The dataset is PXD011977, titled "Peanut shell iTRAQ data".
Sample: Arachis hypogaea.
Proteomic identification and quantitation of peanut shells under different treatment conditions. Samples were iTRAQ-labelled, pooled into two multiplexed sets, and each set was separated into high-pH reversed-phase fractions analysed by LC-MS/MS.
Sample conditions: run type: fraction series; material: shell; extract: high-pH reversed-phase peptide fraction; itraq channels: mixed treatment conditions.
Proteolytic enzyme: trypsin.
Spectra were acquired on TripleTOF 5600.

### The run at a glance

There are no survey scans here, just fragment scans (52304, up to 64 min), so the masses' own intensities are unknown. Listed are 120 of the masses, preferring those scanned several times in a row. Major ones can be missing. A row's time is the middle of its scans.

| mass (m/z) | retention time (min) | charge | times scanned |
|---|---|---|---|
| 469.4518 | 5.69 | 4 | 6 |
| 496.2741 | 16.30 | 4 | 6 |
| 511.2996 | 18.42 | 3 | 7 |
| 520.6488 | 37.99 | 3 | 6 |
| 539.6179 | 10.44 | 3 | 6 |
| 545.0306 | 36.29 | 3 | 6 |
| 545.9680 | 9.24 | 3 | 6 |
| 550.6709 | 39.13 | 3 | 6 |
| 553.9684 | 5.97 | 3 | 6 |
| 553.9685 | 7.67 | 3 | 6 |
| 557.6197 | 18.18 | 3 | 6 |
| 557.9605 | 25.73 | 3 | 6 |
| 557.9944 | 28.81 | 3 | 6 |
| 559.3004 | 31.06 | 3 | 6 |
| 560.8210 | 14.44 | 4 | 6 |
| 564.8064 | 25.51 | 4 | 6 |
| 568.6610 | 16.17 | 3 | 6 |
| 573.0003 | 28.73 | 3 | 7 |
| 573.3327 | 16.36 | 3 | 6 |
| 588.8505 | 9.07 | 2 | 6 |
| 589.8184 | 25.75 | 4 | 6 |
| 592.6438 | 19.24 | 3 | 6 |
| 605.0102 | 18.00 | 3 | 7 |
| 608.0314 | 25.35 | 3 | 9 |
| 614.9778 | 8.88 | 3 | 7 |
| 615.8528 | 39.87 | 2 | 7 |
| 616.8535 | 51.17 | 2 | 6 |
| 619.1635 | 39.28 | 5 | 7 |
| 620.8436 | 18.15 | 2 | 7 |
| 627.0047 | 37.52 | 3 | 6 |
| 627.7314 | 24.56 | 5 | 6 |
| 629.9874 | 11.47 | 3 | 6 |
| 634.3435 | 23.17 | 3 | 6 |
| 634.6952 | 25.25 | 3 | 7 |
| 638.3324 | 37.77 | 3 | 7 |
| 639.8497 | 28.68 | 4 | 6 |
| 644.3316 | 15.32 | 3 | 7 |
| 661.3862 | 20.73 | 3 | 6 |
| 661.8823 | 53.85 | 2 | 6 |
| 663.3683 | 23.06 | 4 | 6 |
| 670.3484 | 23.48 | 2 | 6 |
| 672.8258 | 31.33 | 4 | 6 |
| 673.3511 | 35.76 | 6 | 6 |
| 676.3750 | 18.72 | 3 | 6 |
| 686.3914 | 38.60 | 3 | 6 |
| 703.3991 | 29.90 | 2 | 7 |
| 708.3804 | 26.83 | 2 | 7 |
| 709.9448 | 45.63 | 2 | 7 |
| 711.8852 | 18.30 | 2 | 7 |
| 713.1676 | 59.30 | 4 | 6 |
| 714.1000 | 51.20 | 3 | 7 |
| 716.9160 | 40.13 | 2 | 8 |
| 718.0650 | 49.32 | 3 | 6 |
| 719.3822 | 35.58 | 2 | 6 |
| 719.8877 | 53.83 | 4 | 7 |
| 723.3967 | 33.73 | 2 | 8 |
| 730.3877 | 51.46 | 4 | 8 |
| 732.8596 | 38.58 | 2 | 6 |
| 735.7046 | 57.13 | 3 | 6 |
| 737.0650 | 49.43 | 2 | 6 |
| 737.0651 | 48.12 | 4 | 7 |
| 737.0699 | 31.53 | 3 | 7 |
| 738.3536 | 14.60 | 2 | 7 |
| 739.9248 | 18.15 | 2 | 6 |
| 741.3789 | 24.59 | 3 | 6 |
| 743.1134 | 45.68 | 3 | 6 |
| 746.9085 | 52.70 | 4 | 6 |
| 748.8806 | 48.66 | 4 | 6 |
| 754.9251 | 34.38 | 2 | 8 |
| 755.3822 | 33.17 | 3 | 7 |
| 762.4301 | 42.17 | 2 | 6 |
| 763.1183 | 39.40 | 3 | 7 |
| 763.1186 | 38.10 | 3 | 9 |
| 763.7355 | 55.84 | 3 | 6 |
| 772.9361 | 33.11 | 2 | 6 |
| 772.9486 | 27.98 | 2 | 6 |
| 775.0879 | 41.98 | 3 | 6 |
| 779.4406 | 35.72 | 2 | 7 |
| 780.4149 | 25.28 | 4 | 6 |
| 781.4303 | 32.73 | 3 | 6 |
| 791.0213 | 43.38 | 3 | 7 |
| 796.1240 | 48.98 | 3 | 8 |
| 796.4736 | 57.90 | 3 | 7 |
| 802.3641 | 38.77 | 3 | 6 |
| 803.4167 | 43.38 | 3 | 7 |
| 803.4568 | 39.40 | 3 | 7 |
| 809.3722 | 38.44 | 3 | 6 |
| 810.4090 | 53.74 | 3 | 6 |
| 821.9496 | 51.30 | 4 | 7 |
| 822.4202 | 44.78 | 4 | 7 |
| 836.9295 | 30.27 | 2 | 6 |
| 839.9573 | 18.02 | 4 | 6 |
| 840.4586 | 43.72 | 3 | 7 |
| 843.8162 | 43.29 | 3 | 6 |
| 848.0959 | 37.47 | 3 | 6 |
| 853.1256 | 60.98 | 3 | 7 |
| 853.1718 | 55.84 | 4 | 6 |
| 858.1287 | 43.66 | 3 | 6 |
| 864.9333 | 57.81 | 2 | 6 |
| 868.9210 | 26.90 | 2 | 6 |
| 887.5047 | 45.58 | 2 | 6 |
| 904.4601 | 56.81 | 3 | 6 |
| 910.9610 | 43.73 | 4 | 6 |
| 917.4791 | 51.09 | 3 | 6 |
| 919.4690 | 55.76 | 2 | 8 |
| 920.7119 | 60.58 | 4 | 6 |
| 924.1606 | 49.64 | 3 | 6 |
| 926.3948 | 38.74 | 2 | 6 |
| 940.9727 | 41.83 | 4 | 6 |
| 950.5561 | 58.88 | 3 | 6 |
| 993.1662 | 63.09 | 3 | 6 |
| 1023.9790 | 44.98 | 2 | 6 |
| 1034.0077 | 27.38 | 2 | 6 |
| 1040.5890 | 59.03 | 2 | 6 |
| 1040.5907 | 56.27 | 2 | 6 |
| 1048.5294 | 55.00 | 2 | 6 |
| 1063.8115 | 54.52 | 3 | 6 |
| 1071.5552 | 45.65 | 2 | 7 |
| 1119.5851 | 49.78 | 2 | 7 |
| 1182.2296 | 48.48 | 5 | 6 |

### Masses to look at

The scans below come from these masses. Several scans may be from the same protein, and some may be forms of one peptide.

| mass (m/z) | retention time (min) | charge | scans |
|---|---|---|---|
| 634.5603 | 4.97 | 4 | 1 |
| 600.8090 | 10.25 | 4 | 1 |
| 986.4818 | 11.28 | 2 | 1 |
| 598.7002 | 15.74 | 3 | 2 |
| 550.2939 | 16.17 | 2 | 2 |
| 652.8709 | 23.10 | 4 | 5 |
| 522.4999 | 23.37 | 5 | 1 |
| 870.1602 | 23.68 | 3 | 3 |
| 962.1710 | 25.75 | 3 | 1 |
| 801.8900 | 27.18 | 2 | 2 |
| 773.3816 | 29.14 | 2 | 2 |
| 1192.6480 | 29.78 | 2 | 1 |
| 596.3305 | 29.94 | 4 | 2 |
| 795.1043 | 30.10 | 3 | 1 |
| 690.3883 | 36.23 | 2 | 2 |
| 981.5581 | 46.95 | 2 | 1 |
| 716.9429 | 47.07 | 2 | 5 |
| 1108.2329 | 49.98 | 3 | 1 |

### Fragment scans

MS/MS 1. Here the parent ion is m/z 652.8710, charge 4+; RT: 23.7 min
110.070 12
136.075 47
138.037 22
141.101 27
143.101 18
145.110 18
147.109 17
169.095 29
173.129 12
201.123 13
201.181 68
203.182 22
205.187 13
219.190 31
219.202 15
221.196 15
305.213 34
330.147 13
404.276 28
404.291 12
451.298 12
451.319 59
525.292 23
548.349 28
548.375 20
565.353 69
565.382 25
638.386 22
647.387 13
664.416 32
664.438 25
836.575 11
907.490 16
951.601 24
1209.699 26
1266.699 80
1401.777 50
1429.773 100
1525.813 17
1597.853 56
Assignment: (itraq8)-VK(itraq8)DEEGYPAFSLVNK(itraq8), 99%
From: Ricin B lectin domain-containing protein (Ahy_B06g084328, A0A444YRM3)
Annotation: [(136.075, "Imm-Y"), (141.101, "int PA-CO"), (169.095, "int PA"), (173.129, "int SL-CO"), (201.123, "int SL"), (305.213, "whole tag"), (404.276, "b1"), (451.319, "y1"), (565.353, "y2"), (647.387, "y3-NH3"), (664.438, "y3"), (836.575, "b2"), (907.490, "b11-H2O++"), (951.601, "b3"), (1209.699, "b5"), (1266.699, "b6"), (1401.777, "a7"), (1429.773, "b7"), (1597.853, "b9")]

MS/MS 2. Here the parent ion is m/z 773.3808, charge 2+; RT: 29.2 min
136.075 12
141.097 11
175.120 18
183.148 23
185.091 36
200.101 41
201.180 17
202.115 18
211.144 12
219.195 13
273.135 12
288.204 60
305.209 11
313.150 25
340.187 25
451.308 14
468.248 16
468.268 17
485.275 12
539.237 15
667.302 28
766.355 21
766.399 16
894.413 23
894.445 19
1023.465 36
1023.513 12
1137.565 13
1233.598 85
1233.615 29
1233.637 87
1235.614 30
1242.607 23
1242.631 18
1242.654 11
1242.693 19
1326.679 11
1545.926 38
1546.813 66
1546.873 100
Assignment: (ac)-AAQPLEQVQC(cam)FGR, 99%
From: 40S ribosomal protein S16 (Ahy_B10g103225, A0A444X3E3)
Annotation: [(175.120, "y1"), (185.091, "b2"), (313.150, "b3"), (340.187, "int PLE"), (539.237, "y4"), (667.302, "y5"), (766.355, "y6"), (894.413, "y7"), (1023.465, "y8"), (1233.598, "y10")]

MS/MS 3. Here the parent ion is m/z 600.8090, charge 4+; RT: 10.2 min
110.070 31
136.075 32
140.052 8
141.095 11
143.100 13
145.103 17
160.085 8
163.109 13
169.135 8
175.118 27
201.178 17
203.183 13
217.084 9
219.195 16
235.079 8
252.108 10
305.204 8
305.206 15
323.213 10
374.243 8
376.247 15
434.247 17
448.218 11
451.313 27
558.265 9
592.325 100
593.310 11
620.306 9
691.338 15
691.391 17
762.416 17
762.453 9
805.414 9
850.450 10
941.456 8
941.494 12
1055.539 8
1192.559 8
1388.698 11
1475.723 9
Assignment: (itraq8)-ATDVAYSPVHNHLATASADR, 99%
From: Pre-mRNA processing factor 4 (PRP4)-like domain-containing protein (Ahy_A06g026835, A0A445CLW3)
Annotation: [(110.070, "Imm-H"), (136.075, "Imm-Y"), (175.118, "y1"), (252.108, "int HN"), (376.247, "b1"), (448.218, "y4"), (592.325, "b3"), (620.306, "y6"), (691.338, "y7"), (691.391, "b4"), (762.416, "b5"), (941.494, "y9"), (1055.539, "y10"), (1192.559, "y11"), (1388.698, "y13"), (1475.723, "y14")]

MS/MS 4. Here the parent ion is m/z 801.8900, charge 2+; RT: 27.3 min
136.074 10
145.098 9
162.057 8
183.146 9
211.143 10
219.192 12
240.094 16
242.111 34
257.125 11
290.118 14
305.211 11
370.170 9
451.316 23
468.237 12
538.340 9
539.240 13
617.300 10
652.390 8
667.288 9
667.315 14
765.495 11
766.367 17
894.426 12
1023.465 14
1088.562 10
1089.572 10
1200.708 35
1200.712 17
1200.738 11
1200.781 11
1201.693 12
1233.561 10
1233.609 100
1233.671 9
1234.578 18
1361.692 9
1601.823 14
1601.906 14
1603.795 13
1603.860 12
Assignment: (ac)-AQQPLEQVQC(cam)FGR, 99%
From: a variant or close relative of 40S ribosomal protein S16 (Ahy_B10g103225, A0A444X3E3)
Annotation: [(242.111, "b2"), (370.170, "b3"), (539.240, "y4"), (617.300, "y10++"), (667.288, "y5"), (766.367, "y6"), (894.426, "y7"), (1023.465, "y8"), (1233.609, "y10")]

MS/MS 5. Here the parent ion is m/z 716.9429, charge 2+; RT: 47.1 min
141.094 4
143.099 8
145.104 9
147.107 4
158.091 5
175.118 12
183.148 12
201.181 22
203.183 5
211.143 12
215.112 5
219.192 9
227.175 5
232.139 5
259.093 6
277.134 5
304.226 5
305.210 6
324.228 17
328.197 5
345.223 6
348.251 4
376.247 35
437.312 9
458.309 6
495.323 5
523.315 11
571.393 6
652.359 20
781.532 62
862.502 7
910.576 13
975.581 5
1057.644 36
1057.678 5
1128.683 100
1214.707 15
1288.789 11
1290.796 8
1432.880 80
Assignment: (itraq8)-AFEPILLLGR, 99%
From: 40S ribosomal protein S16 (Ahy_B10g103225, A0A444X3E3)
Annotation: [(158.091, "y1-NH3"), (175.118, "y1"), (183.148, "int PI-CO"), (211.143, "int PI"), (215.112, "y2-NH3"), (227.175, "int IL"), (232.139, "y2"), (305.210, "whole tag"), (324.228, "int PIL"), (328.197, "y3-NH3"), (345.223, "y3"), (348.251, "a1"), (376.247, "b1"), (437.312, "int PILL"), (458.309, "y4"), (495.323, "a2"), (523.315, "b2"), (571.393, "y5"), (652.359, "b3"), (781.532, "y7"), (862.502, "b5"), (910.576, "y8"), (975.581, "b6"), (1057.644, "y9"), (1432.880, "prec")]

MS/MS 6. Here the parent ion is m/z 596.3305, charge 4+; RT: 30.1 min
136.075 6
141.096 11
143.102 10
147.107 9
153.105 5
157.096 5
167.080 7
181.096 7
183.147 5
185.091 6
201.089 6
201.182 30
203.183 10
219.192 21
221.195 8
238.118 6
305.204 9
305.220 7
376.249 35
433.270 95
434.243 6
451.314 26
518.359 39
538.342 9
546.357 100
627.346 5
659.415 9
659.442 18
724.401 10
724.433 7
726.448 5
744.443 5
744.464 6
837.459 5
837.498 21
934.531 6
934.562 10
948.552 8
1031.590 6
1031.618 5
Assignment: (itraq8)-AGIPTFGPSAEAAALEGSK(itraq8), 99%
From: Phosphoribosylamine--glycine ligase (Ahy_A02g005670, A0A445E7J0)
Annotation: [(157.096, "int PS-CO"), (167.080, "int PS-H2O"), (185.091, "int PS"), (376.249, "b1"), (433.270, "b2"), (451.314, "y1"), (518.359, "a3"), (538.342, "y2"), (546.357, "b3"), (724.401, "y4"), (726.448, "b5-H2O"), (744.464, "b5"), (837.498, "y5"), (948.552, "b7")]

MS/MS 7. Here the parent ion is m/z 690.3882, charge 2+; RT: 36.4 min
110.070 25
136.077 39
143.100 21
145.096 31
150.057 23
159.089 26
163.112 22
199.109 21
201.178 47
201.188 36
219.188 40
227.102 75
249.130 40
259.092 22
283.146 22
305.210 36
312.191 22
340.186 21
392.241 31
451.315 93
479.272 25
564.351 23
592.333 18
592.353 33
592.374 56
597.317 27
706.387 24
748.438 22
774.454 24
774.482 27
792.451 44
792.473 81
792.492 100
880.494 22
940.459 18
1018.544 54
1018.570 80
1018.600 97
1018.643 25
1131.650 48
Assignment: (itraq8)-SSLVTPEIVM, 99%
From: mannose-1-phosphate guanylyltransferase (Ahy_A03g011404, A0A445DQQ8)
Annotation: [(150.057, "y1"), (249.130, "y2"), (305.210, "whole tag"), (340.186, "int PEI"), (392.241, "b1"), (479.272, "b2"), (564.351, "a3"), (592.353, "b3"), (774.454, "b5-H2O"), (792.473, "b5"), (1018.570, "b7"), (1131.650, "b8")]

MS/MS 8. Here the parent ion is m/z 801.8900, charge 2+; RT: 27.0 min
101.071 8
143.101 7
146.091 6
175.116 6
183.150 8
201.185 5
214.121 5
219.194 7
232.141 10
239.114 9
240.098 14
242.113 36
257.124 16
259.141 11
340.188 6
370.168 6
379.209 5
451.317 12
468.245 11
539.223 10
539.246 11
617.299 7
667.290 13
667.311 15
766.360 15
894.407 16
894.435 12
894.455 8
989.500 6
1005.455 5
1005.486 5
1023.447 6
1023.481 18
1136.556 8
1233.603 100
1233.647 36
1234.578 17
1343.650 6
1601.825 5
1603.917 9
Same precursor as scan 4 and at about the same time. Shared peaks include that scan's b3, y4, y5, y6, y7, y8, y10 and y10++.
Assignment: (ac)-AQQPLEQVQC(cam)FGR, 99%
From: a variant or close relative of 40S ribosomal protein S16 (Ahy_B10g103225, A0A444X3E3)
Annotation: [(101.071, "Imm-Q"), (175.116, "y1"), (214.121, "a2"), (232.141, "y2"), (242.113, "b2"), (257.124, "int QQ"), (340.188, "int PLE"), (370.168, "b3"), (379.209, "y3"), (468.245, "int QPLE"), (539.246, "y4"), (617.299, "y10++"), (667.290, "y5"), (766.360, "y6"), (894.435, "y7"), (1005.455, "y8-H2O"), (1023.481, "y8"), (1136.556, "y9"), (1233.603, "y10"), (1343.650, "y11-H2O")]

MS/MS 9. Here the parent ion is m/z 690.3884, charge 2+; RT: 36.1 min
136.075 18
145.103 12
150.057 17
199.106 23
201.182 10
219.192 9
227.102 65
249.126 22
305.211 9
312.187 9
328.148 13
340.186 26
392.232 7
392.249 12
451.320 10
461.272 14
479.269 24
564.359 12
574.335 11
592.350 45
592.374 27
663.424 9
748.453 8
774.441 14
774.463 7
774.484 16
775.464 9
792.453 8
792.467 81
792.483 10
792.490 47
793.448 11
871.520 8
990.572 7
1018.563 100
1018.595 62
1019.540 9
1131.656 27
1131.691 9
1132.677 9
Same precursor as scan 7 and at about the same time. Recurring here: scan 7's b1, b2, b3, b5, b7, b8, y1 and y2.
Assignment: (itraq8)-SSLVTPEIVM, 99%
From: mannose-1-phosphate guanylyltransferase (Ahy_A03g011404, A0A445DQQ8)
Annotation: [(150.057, "y1"), (249.126, "y2"), (305.211, "whole tag"), (328.148, "int TPE"), (340.186, "int PEI"), (392.249, "b1"), (461.272, "b2-H2O"), (479.269, "b2"), (564.359, "a3"), (592.350, "b3"), (774.463, "b5-H2O"), (792.483, "b5"), (871.520, "b6-H2O"), (990.572, "a7"), (1018.563, "b7"), (1131.656, "b8")]

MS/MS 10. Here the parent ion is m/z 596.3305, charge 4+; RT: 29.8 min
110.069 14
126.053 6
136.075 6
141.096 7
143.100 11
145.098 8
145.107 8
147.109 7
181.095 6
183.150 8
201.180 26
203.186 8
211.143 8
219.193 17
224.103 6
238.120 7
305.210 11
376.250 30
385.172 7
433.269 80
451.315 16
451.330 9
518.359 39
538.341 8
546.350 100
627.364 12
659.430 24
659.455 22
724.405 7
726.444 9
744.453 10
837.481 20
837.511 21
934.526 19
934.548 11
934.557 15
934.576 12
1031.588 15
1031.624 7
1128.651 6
The same precursor as scan 6 and at about the same time. The peaks in common include scan 6's b1, b2, b3, b5, y1, y2, y4 and y5.
Assignment: (itraq8)-AGIPTFGPSAEAAALEGSK(itraq8), 90%
From: Phosphoribosylamine--glycine ligase (Ahy_A02g005670, A0A445E7J0)
Annotation: [(183.150, "int IP-CO"), (211.143, "int IP"), (305.210, "whole tag"), (376.250, "b1"), (385.172, "int PSAE"), (433.269, "b2"), (451.315, "y1"), (518.359, "a3"), (538.341, "y2"), (546.350, "b3"), (724.405, "y4"), (726.444, "b5-H2O"), (744.453, "b5"), (837.511, "y5")]

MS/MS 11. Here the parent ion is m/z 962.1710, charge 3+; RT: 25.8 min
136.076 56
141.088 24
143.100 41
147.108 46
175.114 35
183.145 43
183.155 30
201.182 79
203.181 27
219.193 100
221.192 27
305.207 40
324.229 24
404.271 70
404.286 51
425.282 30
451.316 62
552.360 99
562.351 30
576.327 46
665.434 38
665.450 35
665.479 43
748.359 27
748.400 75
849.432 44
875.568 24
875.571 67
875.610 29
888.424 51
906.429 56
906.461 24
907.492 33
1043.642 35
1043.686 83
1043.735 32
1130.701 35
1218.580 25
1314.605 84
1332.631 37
Assignment: (itraq8)-VGDGDTGPNTGGMGAYSPAPILTK(itraq8), 99%
From: Phosphoribosylamine--glycine ligase (Ahy_A02g005670, A0A445E7J0)
Annotation: [(136.076, "Imm-Y"), (324.229, "y3-H2O++"), (404.286, "b1"), (451.316, "y1"), (552.360, "y2"), (576.327, "b3"), (665.450, "y3"), (849.432, "b6"), (875.571, "y5"), (888.424, "b7-H2O"), (906.461, "b7"), (1043.686, "y7"), (1130.701, "y8"), (1218.580, "b10"), (1314.605, "b12-H2O"), (1332.631, "b12")]

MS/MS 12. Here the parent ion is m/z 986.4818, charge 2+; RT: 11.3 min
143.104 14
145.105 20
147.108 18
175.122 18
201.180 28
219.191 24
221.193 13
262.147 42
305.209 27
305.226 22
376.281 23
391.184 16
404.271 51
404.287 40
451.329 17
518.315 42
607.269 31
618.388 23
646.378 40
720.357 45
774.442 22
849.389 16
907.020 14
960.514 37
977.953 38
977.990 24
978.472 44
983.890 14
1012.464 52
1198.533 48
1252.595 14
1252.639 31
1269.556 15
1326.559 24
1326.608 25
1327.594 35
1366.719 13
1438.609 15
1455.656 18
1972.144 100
Assignment: (itraq8)-VNQGAGEYEISEESR, 99%
From: Pre-mRNA processing factor 4 (PRP4)-like domain-containing protein (Ahy_A06g026835, A0A445CLW3)
Annotation: [(175.122, "y1"), (262.147, "y2"), (376.281, "a1"), (404.287, "b1"), (518.315, "b2"), (607.269, "y5"), (618.388, "a3"), (646.378, "b3"), (720.357, "y6"), (774.442, "b5"), (849.389, "y7"), (960.514, "b7"), (977.953, "prec-NH3++"), (1012.464, "y8"), (1198.533, "y10"), (1252.595, "b9"), (1269.556, "y11"), (1326.559, "y12")]

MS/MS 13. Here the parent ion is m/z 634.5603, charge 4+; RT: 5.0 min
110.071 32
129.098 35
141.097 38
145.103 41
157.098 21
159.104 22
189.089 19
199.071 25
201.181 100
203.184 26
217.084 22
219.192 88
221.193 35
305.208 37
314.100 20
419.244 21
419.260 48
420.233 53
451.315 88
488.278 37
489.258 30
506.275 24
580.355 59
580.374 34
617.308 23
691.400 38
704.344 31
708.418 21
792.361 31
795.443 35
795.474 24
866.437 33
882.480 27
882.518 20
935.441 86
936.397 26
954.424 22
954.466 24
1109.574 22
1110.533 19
Assignment: (itraq8)-N(deam)SESSGSVGVDTNNSSQEK(itraq8), 25%; else (itraq8)-NSESSGSVGVDTN(deam)NSSQEK(itraq8), 20%; else (itraq8)-NSESSGSVGVDTNN(deam)SSQEK(itraq8), 15%; else (itraq8)-NSESSGSVGVDTNNSSQEK(itraq8) via the M+1 peak, 5%
From: Phosphoribosylamine--glycine ligase (Ahy_A02g005670, A0A445E7J0), if the peptide is right
Annotation under the best match: [(305.208, "whole tag"), (420.233, "b1"), (451.315, "y1"), (489.258, "b2-H2O"), (580.355, "y2"), (691.400, "y3-NH3"), (704.344, "y10-H2O++"), (708.418, "y3"), (792.361, "b5-H2O"), (795.443, "y4"), (882.480, "y5"), (936.397, "b7-H2O"), (954.424, "b7"), (1110.533, "b9")]

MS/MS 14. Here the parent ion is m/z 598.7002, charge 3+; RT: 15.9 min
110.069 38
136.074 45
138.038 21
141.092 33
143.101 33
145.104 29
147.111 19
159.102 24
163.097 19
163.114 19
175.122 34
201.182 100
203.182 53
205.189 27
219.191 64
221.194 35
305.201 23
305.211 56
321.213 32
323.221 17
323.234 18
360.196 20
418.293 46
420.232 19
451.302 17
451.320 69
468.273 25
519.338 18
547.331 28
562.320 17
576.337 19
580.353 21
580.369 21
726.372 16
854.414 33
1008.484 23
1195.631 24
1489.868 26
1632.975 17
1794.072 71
Assignment: (itraq8)-IELRPTSIEK(itraq8), 55%
From: mannose-1-phosphate guanylyltransferase (Ahy_A03g011404, A0A445DQQ8), if the peptide is right
Annotation: [(305.211, "whole tag"), (418.293, "b1"), (451.320, "y1"), (519.338, "a2"), (547.331, "b2"), (580.369, "y2")]

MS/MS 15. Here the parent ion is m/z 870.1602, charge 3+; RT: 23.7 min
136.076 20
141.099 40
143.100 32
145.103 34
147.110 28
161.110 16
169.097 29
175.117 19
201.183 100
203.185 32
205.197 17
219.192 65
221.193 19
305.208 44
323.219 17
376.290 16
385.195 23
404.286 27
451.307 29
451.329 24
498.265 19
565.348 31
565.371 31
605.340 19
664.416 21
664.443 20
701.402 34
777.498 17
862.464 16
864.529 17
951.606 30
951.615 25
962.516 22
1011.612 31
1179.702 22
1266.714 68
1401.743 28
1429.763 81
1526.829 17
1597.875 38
The same neutral mass as scan 1, in a different charge state and at about the same time. Recurring here: that scan's b1, b3, b6, b7 and b9.
Assignment: (itraq8)-VK(itraq8)DEEGYPAFSLVNK(itraq8), 99%
From: Ricin B lectin domain-containing protein (Ahy_B06g084328, A0A444YRM3)
Annotation: [(136.076, "Imm-Y"), (376.290, "a1"), (404.286, "b1"), (565.371, "y2"), (605.340, "b5++"), (864.529, "y5"), (951.606, "b3"), (1011.612, "y6"), (1179.702, "y8"), (1266.714, "b6"), (1429.763, "b7"), (1526.829, "b8"), (1597.875, "b9")]

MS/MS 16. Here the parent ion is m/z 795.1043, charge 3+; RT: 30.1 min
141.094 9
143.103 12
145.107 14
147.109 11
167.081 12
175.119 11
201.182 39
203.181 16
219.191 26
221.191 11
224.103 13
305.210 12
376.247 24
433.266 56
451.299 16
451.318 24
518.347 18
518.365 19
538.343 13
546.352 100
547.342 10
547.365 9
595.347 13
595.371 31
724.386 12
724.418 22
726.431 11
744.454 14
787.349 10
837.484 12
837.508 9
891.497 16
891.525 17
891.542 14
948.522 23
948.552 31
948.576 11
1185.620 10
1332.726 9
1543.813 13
Assignment: (itraq8)-AGIPTFGPSAEAAALEGSK(itraq8) via the M+1 peak, 99%
From: Phosphoribosylamine--glycine ligase (Ahy_A02g005670, A0A445E7J0)
Annotation: [(305.210, "whole tag"), (376.247, "b1"), (433.266, "b2"), (451.318, "y1"), (518.365, "a3"), (538.343, "y2"), (546.352, "b3"), (595.371, "y3"), (724.418, "y4"), (726.431, "b5-H2O"), (744.454, "b5"), (837.508, "y5"), (891.497, "y6-NH3"), (891.525, "b6"), (948.552, "b7"), (1332.726, "b11")]

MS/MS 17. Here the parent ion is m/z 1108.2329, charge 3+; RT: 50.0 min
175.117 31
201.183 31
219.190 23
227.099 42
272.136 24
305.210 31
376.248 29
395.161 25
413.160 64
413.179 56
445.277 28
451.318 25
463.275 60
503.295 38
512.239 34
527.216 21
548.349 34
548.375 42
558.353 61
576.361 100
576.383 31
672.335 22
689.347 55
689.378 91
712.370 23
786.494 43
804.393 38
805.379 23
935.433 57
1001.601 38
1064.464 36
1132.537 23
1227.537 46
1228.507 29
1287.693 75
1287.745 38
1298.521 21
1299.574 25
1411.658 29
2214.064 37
Assignment: (itraq8)-ASIPLSQATNPEADVLLAYEMN(deam)GETLNR, 99%
From: Sulfite oxidase (Ahy_B06g085499, A0A444YUR8)
Annotation: [(175.117, "y1"), (272.136, "y2-NH3"), (305.210, "whole tag"), (376.248, "b1"), (445.277, "b2-H2O"), (463.275, "b2"), (503.295, "y4"), (548.375, "a3"), (558.353, "b3-H2O"), (576.361, "b3"), (672.335, "y6-NH3"), (689.347, "y6"), (786.494, "b5"), (804.393, "y7"), (935.433, "y8"), (1001.601, "b7"), (1064.464, "y9"), (1227.537, "y10"), (1287.745, "b10"), (1411.658, "y12")]

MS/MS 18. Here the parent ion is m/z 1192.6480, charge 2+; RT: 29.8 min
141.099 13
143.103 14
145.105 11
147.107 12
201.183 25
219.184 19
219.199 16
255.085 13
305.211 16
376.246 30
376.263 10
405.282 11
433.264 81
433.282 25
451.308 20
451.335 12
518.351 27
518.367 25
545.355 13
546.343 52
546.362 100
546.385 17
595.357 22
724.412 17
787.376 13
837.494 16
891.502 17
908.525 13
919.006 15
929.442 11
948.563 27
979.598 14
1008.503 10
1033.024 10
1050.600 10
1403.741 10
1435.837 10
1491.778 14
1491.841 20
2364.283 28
Assignment: (itraq8)-AGIPTFGPSAEAAALEGSK(itraq8) via the M+2 peak, 99%
From: Phosphoribosylamine--glycine ligase (Ahy_A02g005670, A0A445E7J0)
Annotation: [(305.211, "whole tag"), (376.246, "b1"), (405.282, "a2"), (433.264, "b2"), (451.308, "y1"), (518.367, "a3"), (546.362, "b3"), (595.357, "y3"), (724.412, "y4"), (837.494, "y5"), (891.502, "y6-NH3"), (908.525, "y6"), (948.563, "b7"), (1050.600, "y8"), (1403.741, "b12"), (1491.778, "y13")]

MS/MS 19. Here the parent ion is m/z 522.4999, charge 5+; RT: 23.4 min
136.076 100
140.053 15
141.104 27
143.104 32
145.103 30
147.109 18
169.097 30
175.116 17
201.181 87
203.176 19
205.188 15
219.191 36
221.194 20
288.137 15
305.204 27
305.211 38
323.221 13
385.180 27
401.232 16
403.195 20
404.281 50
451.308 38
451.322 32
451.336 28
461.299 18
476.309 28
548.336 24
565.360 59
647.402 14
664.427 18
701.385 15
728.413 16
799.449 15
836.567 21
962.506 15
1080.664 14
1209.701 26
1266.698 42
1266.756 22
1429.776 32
The same neutral mass as scan 15, in a different charge state and at about the same time. Shared peaks include scan 15's b1, b6, b7 and y2.
Assignment: (itraq8)-VK(itraq8)DEEGYPAFSLVNK(itraq8), 99%
From: Ricin B lectin domain-containing protein (Ahy_B06g084328, A0A444YRM3)
Annotation: [(136.076, "Imm-Y"), (141.104, "int PA-CO"), (169.097, "int PA"), (305.211, "whole tag"), (403.195, "int PAFS"), (404.281, "b1"), (451.322, "y1"), (476.309, "b3++"), (548.336, "y2-NH3"), (565.360, "y2"), (647.402, "y3-NH3"), (664.427, "y3"), (799.449, "b9++"), (836.567, "b2"), (1080.664, "b4"), (1209.701, "b5"), (1266.698, "b6"), (1429.776, "b7")]

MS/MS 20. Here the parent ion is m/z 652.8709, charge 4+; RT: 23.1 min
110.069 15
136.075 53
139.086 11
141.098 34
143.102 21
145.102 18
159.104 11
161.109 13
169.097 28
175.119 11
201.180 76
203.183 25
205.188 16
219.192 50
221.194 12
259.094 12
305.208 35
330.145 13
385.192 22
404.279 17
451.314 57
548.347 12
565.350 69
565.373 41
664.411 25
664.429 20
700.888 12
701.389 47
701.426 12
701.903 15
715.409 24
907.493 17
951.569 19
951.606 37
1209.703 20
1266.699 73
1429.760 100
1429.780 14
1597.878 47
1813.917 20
The same precursor as scan 1. The peaks in common include that scan's b3, b5, b6, b7, b9, y1, y2 and y3.
Assignment: (itraq8)-VK(itraq8)DEEGYPAFSLVNK(itraq8), 99%
From: Ricin B lectin domain-containing protein (Ahy_B06g084328, A0A444YRM3)
Annotation: [(136.075, "Imm-Y"), (404.279, "b1"), (451.314, "y1"), (565.350, "y2"), (664.429, "y3"), (907.493, "b11-H2O++"), (951.606, "b3"), (1209.703, "b5"), (1266.699, "b6"), (1429.780, "b7"), (1597.878, "b9")]

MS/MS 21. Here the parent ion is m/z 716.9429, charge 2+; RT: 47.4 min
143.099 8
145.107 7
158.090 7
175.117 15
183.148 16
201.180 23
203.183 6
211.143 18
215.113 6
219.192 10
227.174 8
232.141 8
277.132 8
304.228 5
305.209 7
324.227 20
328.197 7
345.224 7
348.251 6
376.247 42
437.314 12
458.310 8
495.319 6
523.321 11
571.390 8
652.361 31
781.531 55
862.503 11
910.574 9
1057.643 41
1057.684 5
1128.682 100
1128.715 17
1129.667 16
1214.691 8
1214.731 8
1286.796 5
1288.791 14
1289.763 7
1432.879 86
Same precursor as scan 5 and at about the same time. The peaks in common include scan 5's y1, y2, y3, y4, y5, y7, y8 and y9.
Assignment: (itraq8)-AFEPILLLGR, 99%
From: 40S ribosomal protein S16 (Ahy_B10g103225, A0A444X3E3)
Annotation: [(158.090, "y1-NH3"), (175.117, "y1"), (183.148, "int PI-CO"), (211.143, "int PI"), (215.113, "y2-NH3"), (227.174, "int IL"), (232.141, "y2"), (324.227, "int PIL"), (328.197, "y3-NH3"), (345.224, "y3"), (348.251, "a1"), (376.247, "b1"), (437.314, "int PILL"), (458.310, "y4"), (495.319, "a2"), (523.321, "b2"), (571.390, "y5"), (652.361, "b3"), (781.531, "y7"), (862.503, "b5"), (910.574, "y8"), (1057.643, "y9"), (1432.879, "prec")]

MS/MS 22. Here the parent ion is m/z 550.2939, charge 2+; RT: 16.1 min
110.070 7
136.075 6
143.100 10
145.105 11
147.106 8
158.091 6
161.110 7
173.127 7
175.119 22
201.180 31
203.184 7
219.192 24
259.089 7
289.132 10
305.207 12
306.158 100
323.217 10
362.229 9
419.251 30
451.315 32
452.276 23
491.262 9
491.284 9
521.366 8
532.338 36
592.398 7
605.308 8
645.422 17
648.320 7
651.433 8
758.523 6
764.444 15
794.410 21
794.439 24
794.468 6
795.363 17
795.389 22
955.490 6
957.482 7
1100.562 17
Assignment: (itraq8)-FAGVDMR, 95%
From: 40S ribosomal protein S16 (Ahy_B10g103225, A0A444X3E3)
Annotation: [(158.091, "y1-NH3"), (175.119, "y1"), (289.132, "y2-NH3"), (306.158, "y2"), (452.276, "b1"), (648.320, "y6"), (794.439, "b5")]

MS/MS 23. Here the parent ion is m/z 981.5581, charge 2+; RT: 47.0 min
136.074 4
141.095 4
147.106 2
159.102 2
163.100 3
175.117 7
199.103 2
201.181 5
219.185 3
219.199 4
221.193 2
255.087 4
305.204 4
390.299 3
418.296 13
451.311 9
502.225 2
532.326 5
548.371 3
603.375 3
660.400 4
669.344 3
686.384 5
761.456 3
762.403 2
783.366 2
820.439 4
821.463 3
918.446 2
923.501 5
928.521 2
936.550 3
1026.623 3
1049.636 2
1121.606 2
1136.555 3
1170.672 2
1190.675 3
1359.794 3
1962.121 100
Assignment: (itraq8)-INAGIYLLNPSVLDR, 90%
From: mannose-1-phosphate guanylyltransferase (Ahy_A03g011404, A0A445DQQ8) (or a close relative)
Annotation: [(136.074, "Imm-Y"), (175.117, "y1"), (390.299, "a1"), (418.296, "b1"), (603.375, "b3"), (660.400, "b4"), (669.344, "y6-NH3"), (686.384, "y6"), (936.550, "b6"), (1049.636, "b7")]

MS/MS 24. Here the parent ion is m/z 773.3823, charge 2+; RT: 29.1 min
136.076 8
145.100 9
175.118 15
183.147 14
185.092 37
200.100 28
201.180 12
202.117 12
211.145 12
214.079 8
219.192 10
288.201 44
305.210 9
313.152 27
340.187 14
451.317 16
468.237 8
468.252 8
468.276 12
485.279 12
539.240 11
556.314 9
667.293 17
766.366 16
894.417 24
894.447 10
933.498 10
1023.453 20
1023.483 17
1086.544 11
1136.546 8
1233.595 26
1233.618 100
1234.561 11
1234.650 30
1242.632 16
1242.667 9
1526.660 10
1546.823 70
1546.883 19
Same precursor as scan 2 and at about the same time. Recurring here: scan 2's b3, y1, y4, y5, y6, y7, y8 and y10.
Assignment: (ac)-AAQPLEQVQC(cam)FGR, 90%
From: 40S ribosomal protein S16 (Ahy_B10g103225, A0A444X3E3)
Annotation: [(175.118, "y1"), (185.092, "b2"), (313.152, "b3"), (340.187, "int PLE"), (539.240, "y4"), (667.293, "y5"), (766.366, "y6"), (894.417, "y7"), (1023.483, "y8"), (1136.546, "y9"), (1233.595, "y10")]

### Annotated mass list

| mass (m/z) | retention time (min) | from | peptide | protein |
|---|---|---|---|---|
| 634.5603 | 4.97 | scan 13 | (itraq8)-N(deam)SESSGSVGVDTNNSSQEK(itraq8) (only a guess) | Phosphoribosylamine--glycine ligase (A0A445E7J0), if the peptide is right |
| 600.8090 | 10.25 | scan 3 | (itraq8)-ATDVAYSPVHNHLATASADR | Pre-mRNA processing factor 4 (PRP4)-like domain-containing protein (A0A445CLW3) |
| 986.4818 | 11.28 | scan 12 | (itraq8)-VNQGAGEYEISEESR | Pre-mRNA processing factor 4 (PRP4)-like domain-containing protein (A0A445CLW3) |
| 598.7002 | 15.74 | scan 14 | (itraq8)-IELRPTSIEK(itraq8) (uncertain) | mannose-1-phosphate guanylyltransferase (A0A445DQQ8), if the peptide is right |
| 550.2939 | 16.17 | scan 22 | (itraq8)-FAGVDMR | 40S ribosomal protein S16 (A0A444X3E3) |
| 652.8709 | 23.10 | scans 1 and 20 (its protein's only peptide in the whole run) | (itraq8)-VK(itraq8)DEEGYPAFSLVNK(itraq8) | Ricin B lectin domain-containing protein (A0A444YRM3) (rests on one peptide) |
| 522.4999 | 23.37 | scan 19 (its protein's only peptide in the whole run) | (itraq8)-VK(itraq8)DEEGYPAFSLVNK(itraq8) | Ricin B lectin domain-containing protein (A0A444YRM3) (rests on one peptide) |
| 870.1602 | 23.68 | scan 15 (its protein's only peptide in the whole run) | (itraq8)-VK(itraq8)DEEGYPAFSLVNK(itraq8) | Ricin B lectin domain-containing protein (A0A444YRM3) (rests on one peptide) |
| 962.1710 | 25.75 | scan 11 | (itraq8)-VGDGDTGPNTGGMGAYSPAPILTK(itraq8) | Phosphoribosylamine--glycine ligase (A0A445E7J0) |
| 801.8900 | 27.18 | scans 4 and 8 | (ac)-AQQPLEQVQC(cam)FGR | a variant or close relative of 40S ribosomal protein S16 (A0A444X3E3) |
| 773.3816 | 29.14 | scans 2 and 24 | (ac)-AAQPLEQVQC(cam)FGR | 40S ribosomal protein S16 (A0A444X3E3) |
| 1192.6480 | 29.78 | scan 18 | (itraq8)-AGIPTFGPSAEAAALEGSK(itraq8) via the M+2 peak | Phosphoribosylamine--glycine ligase (A0A445E7J0) |
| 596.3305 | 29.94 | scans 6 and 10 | (itraq8)-AGIPTFGPSAEAAALEGSK(itraq8) | Phosphoribosylamine--glycine ligase (A0A445E7J0) |
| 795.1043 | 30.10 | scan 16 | (itraq8)-AGIPTFGPSAEAAALEGSK(itraq8) via the M+1 peak | Phosphoribosylamine--glycine ligase (A0A445E7J0) |
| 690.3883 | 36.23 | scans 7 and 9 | (itraq8)-SSLVTPEIVM | mannose-1-phosphate guanylyltransferase (A0A445DQQ8) |
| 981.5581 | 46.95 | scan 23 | (itraq8)-INAGIYLLNPSVLDR | mannose-1-phosphate guanylyltransferase (A0A445DQQ8) (or a close relative) |
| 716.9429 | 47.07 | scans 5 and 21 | (itraq8)-AFEPILLLGR | 40S ribosomal protein S16 (A0A444X3E3) |
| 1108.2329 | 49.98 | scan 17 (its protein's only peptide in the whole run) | (itraq8)-ASIPLSQATNPEADVLLAYEMN(deam)GETLNR | Sulfite oxidase (A0A444YUR8) (rests on one peptide) |

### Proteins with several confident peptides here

- Scans 2, 4, 5, 8, 21, 22 and 24: 4 peptides of 40S ribosomal protein S16 (Ahy_B10g103225, A0A444X3E3) or of its close relatives.
- Scans 3 and 12: 2 peptides of Pre-mRNA processing factor 4 (PRP4)-like domain-containing protein (Ahy_A06g026835, A0A445CLW3). These scans cover residues 116-130 and 338-357 of its 585 residues.
- Scans 6, 10, 11, 16 and 18: 2 peptides of Phosphoribosylamine--glycine ligase (Ahy_A02g005670, A0A445E7J0). These scans cover residues 179-197 and 310-333 of its 528 residues. Scan 13 may belong here too.
- Scans 7, 9 and 23: 2 peptides of mannose-1-phosphate guanylyltransferase (Ahy_A03g011404, A0A445DQQ8). These scans cover residues 172-186 and 352-361 of its 361 residues. 1 of the peptides could also come from a close relative. Scan 14 may belong here too.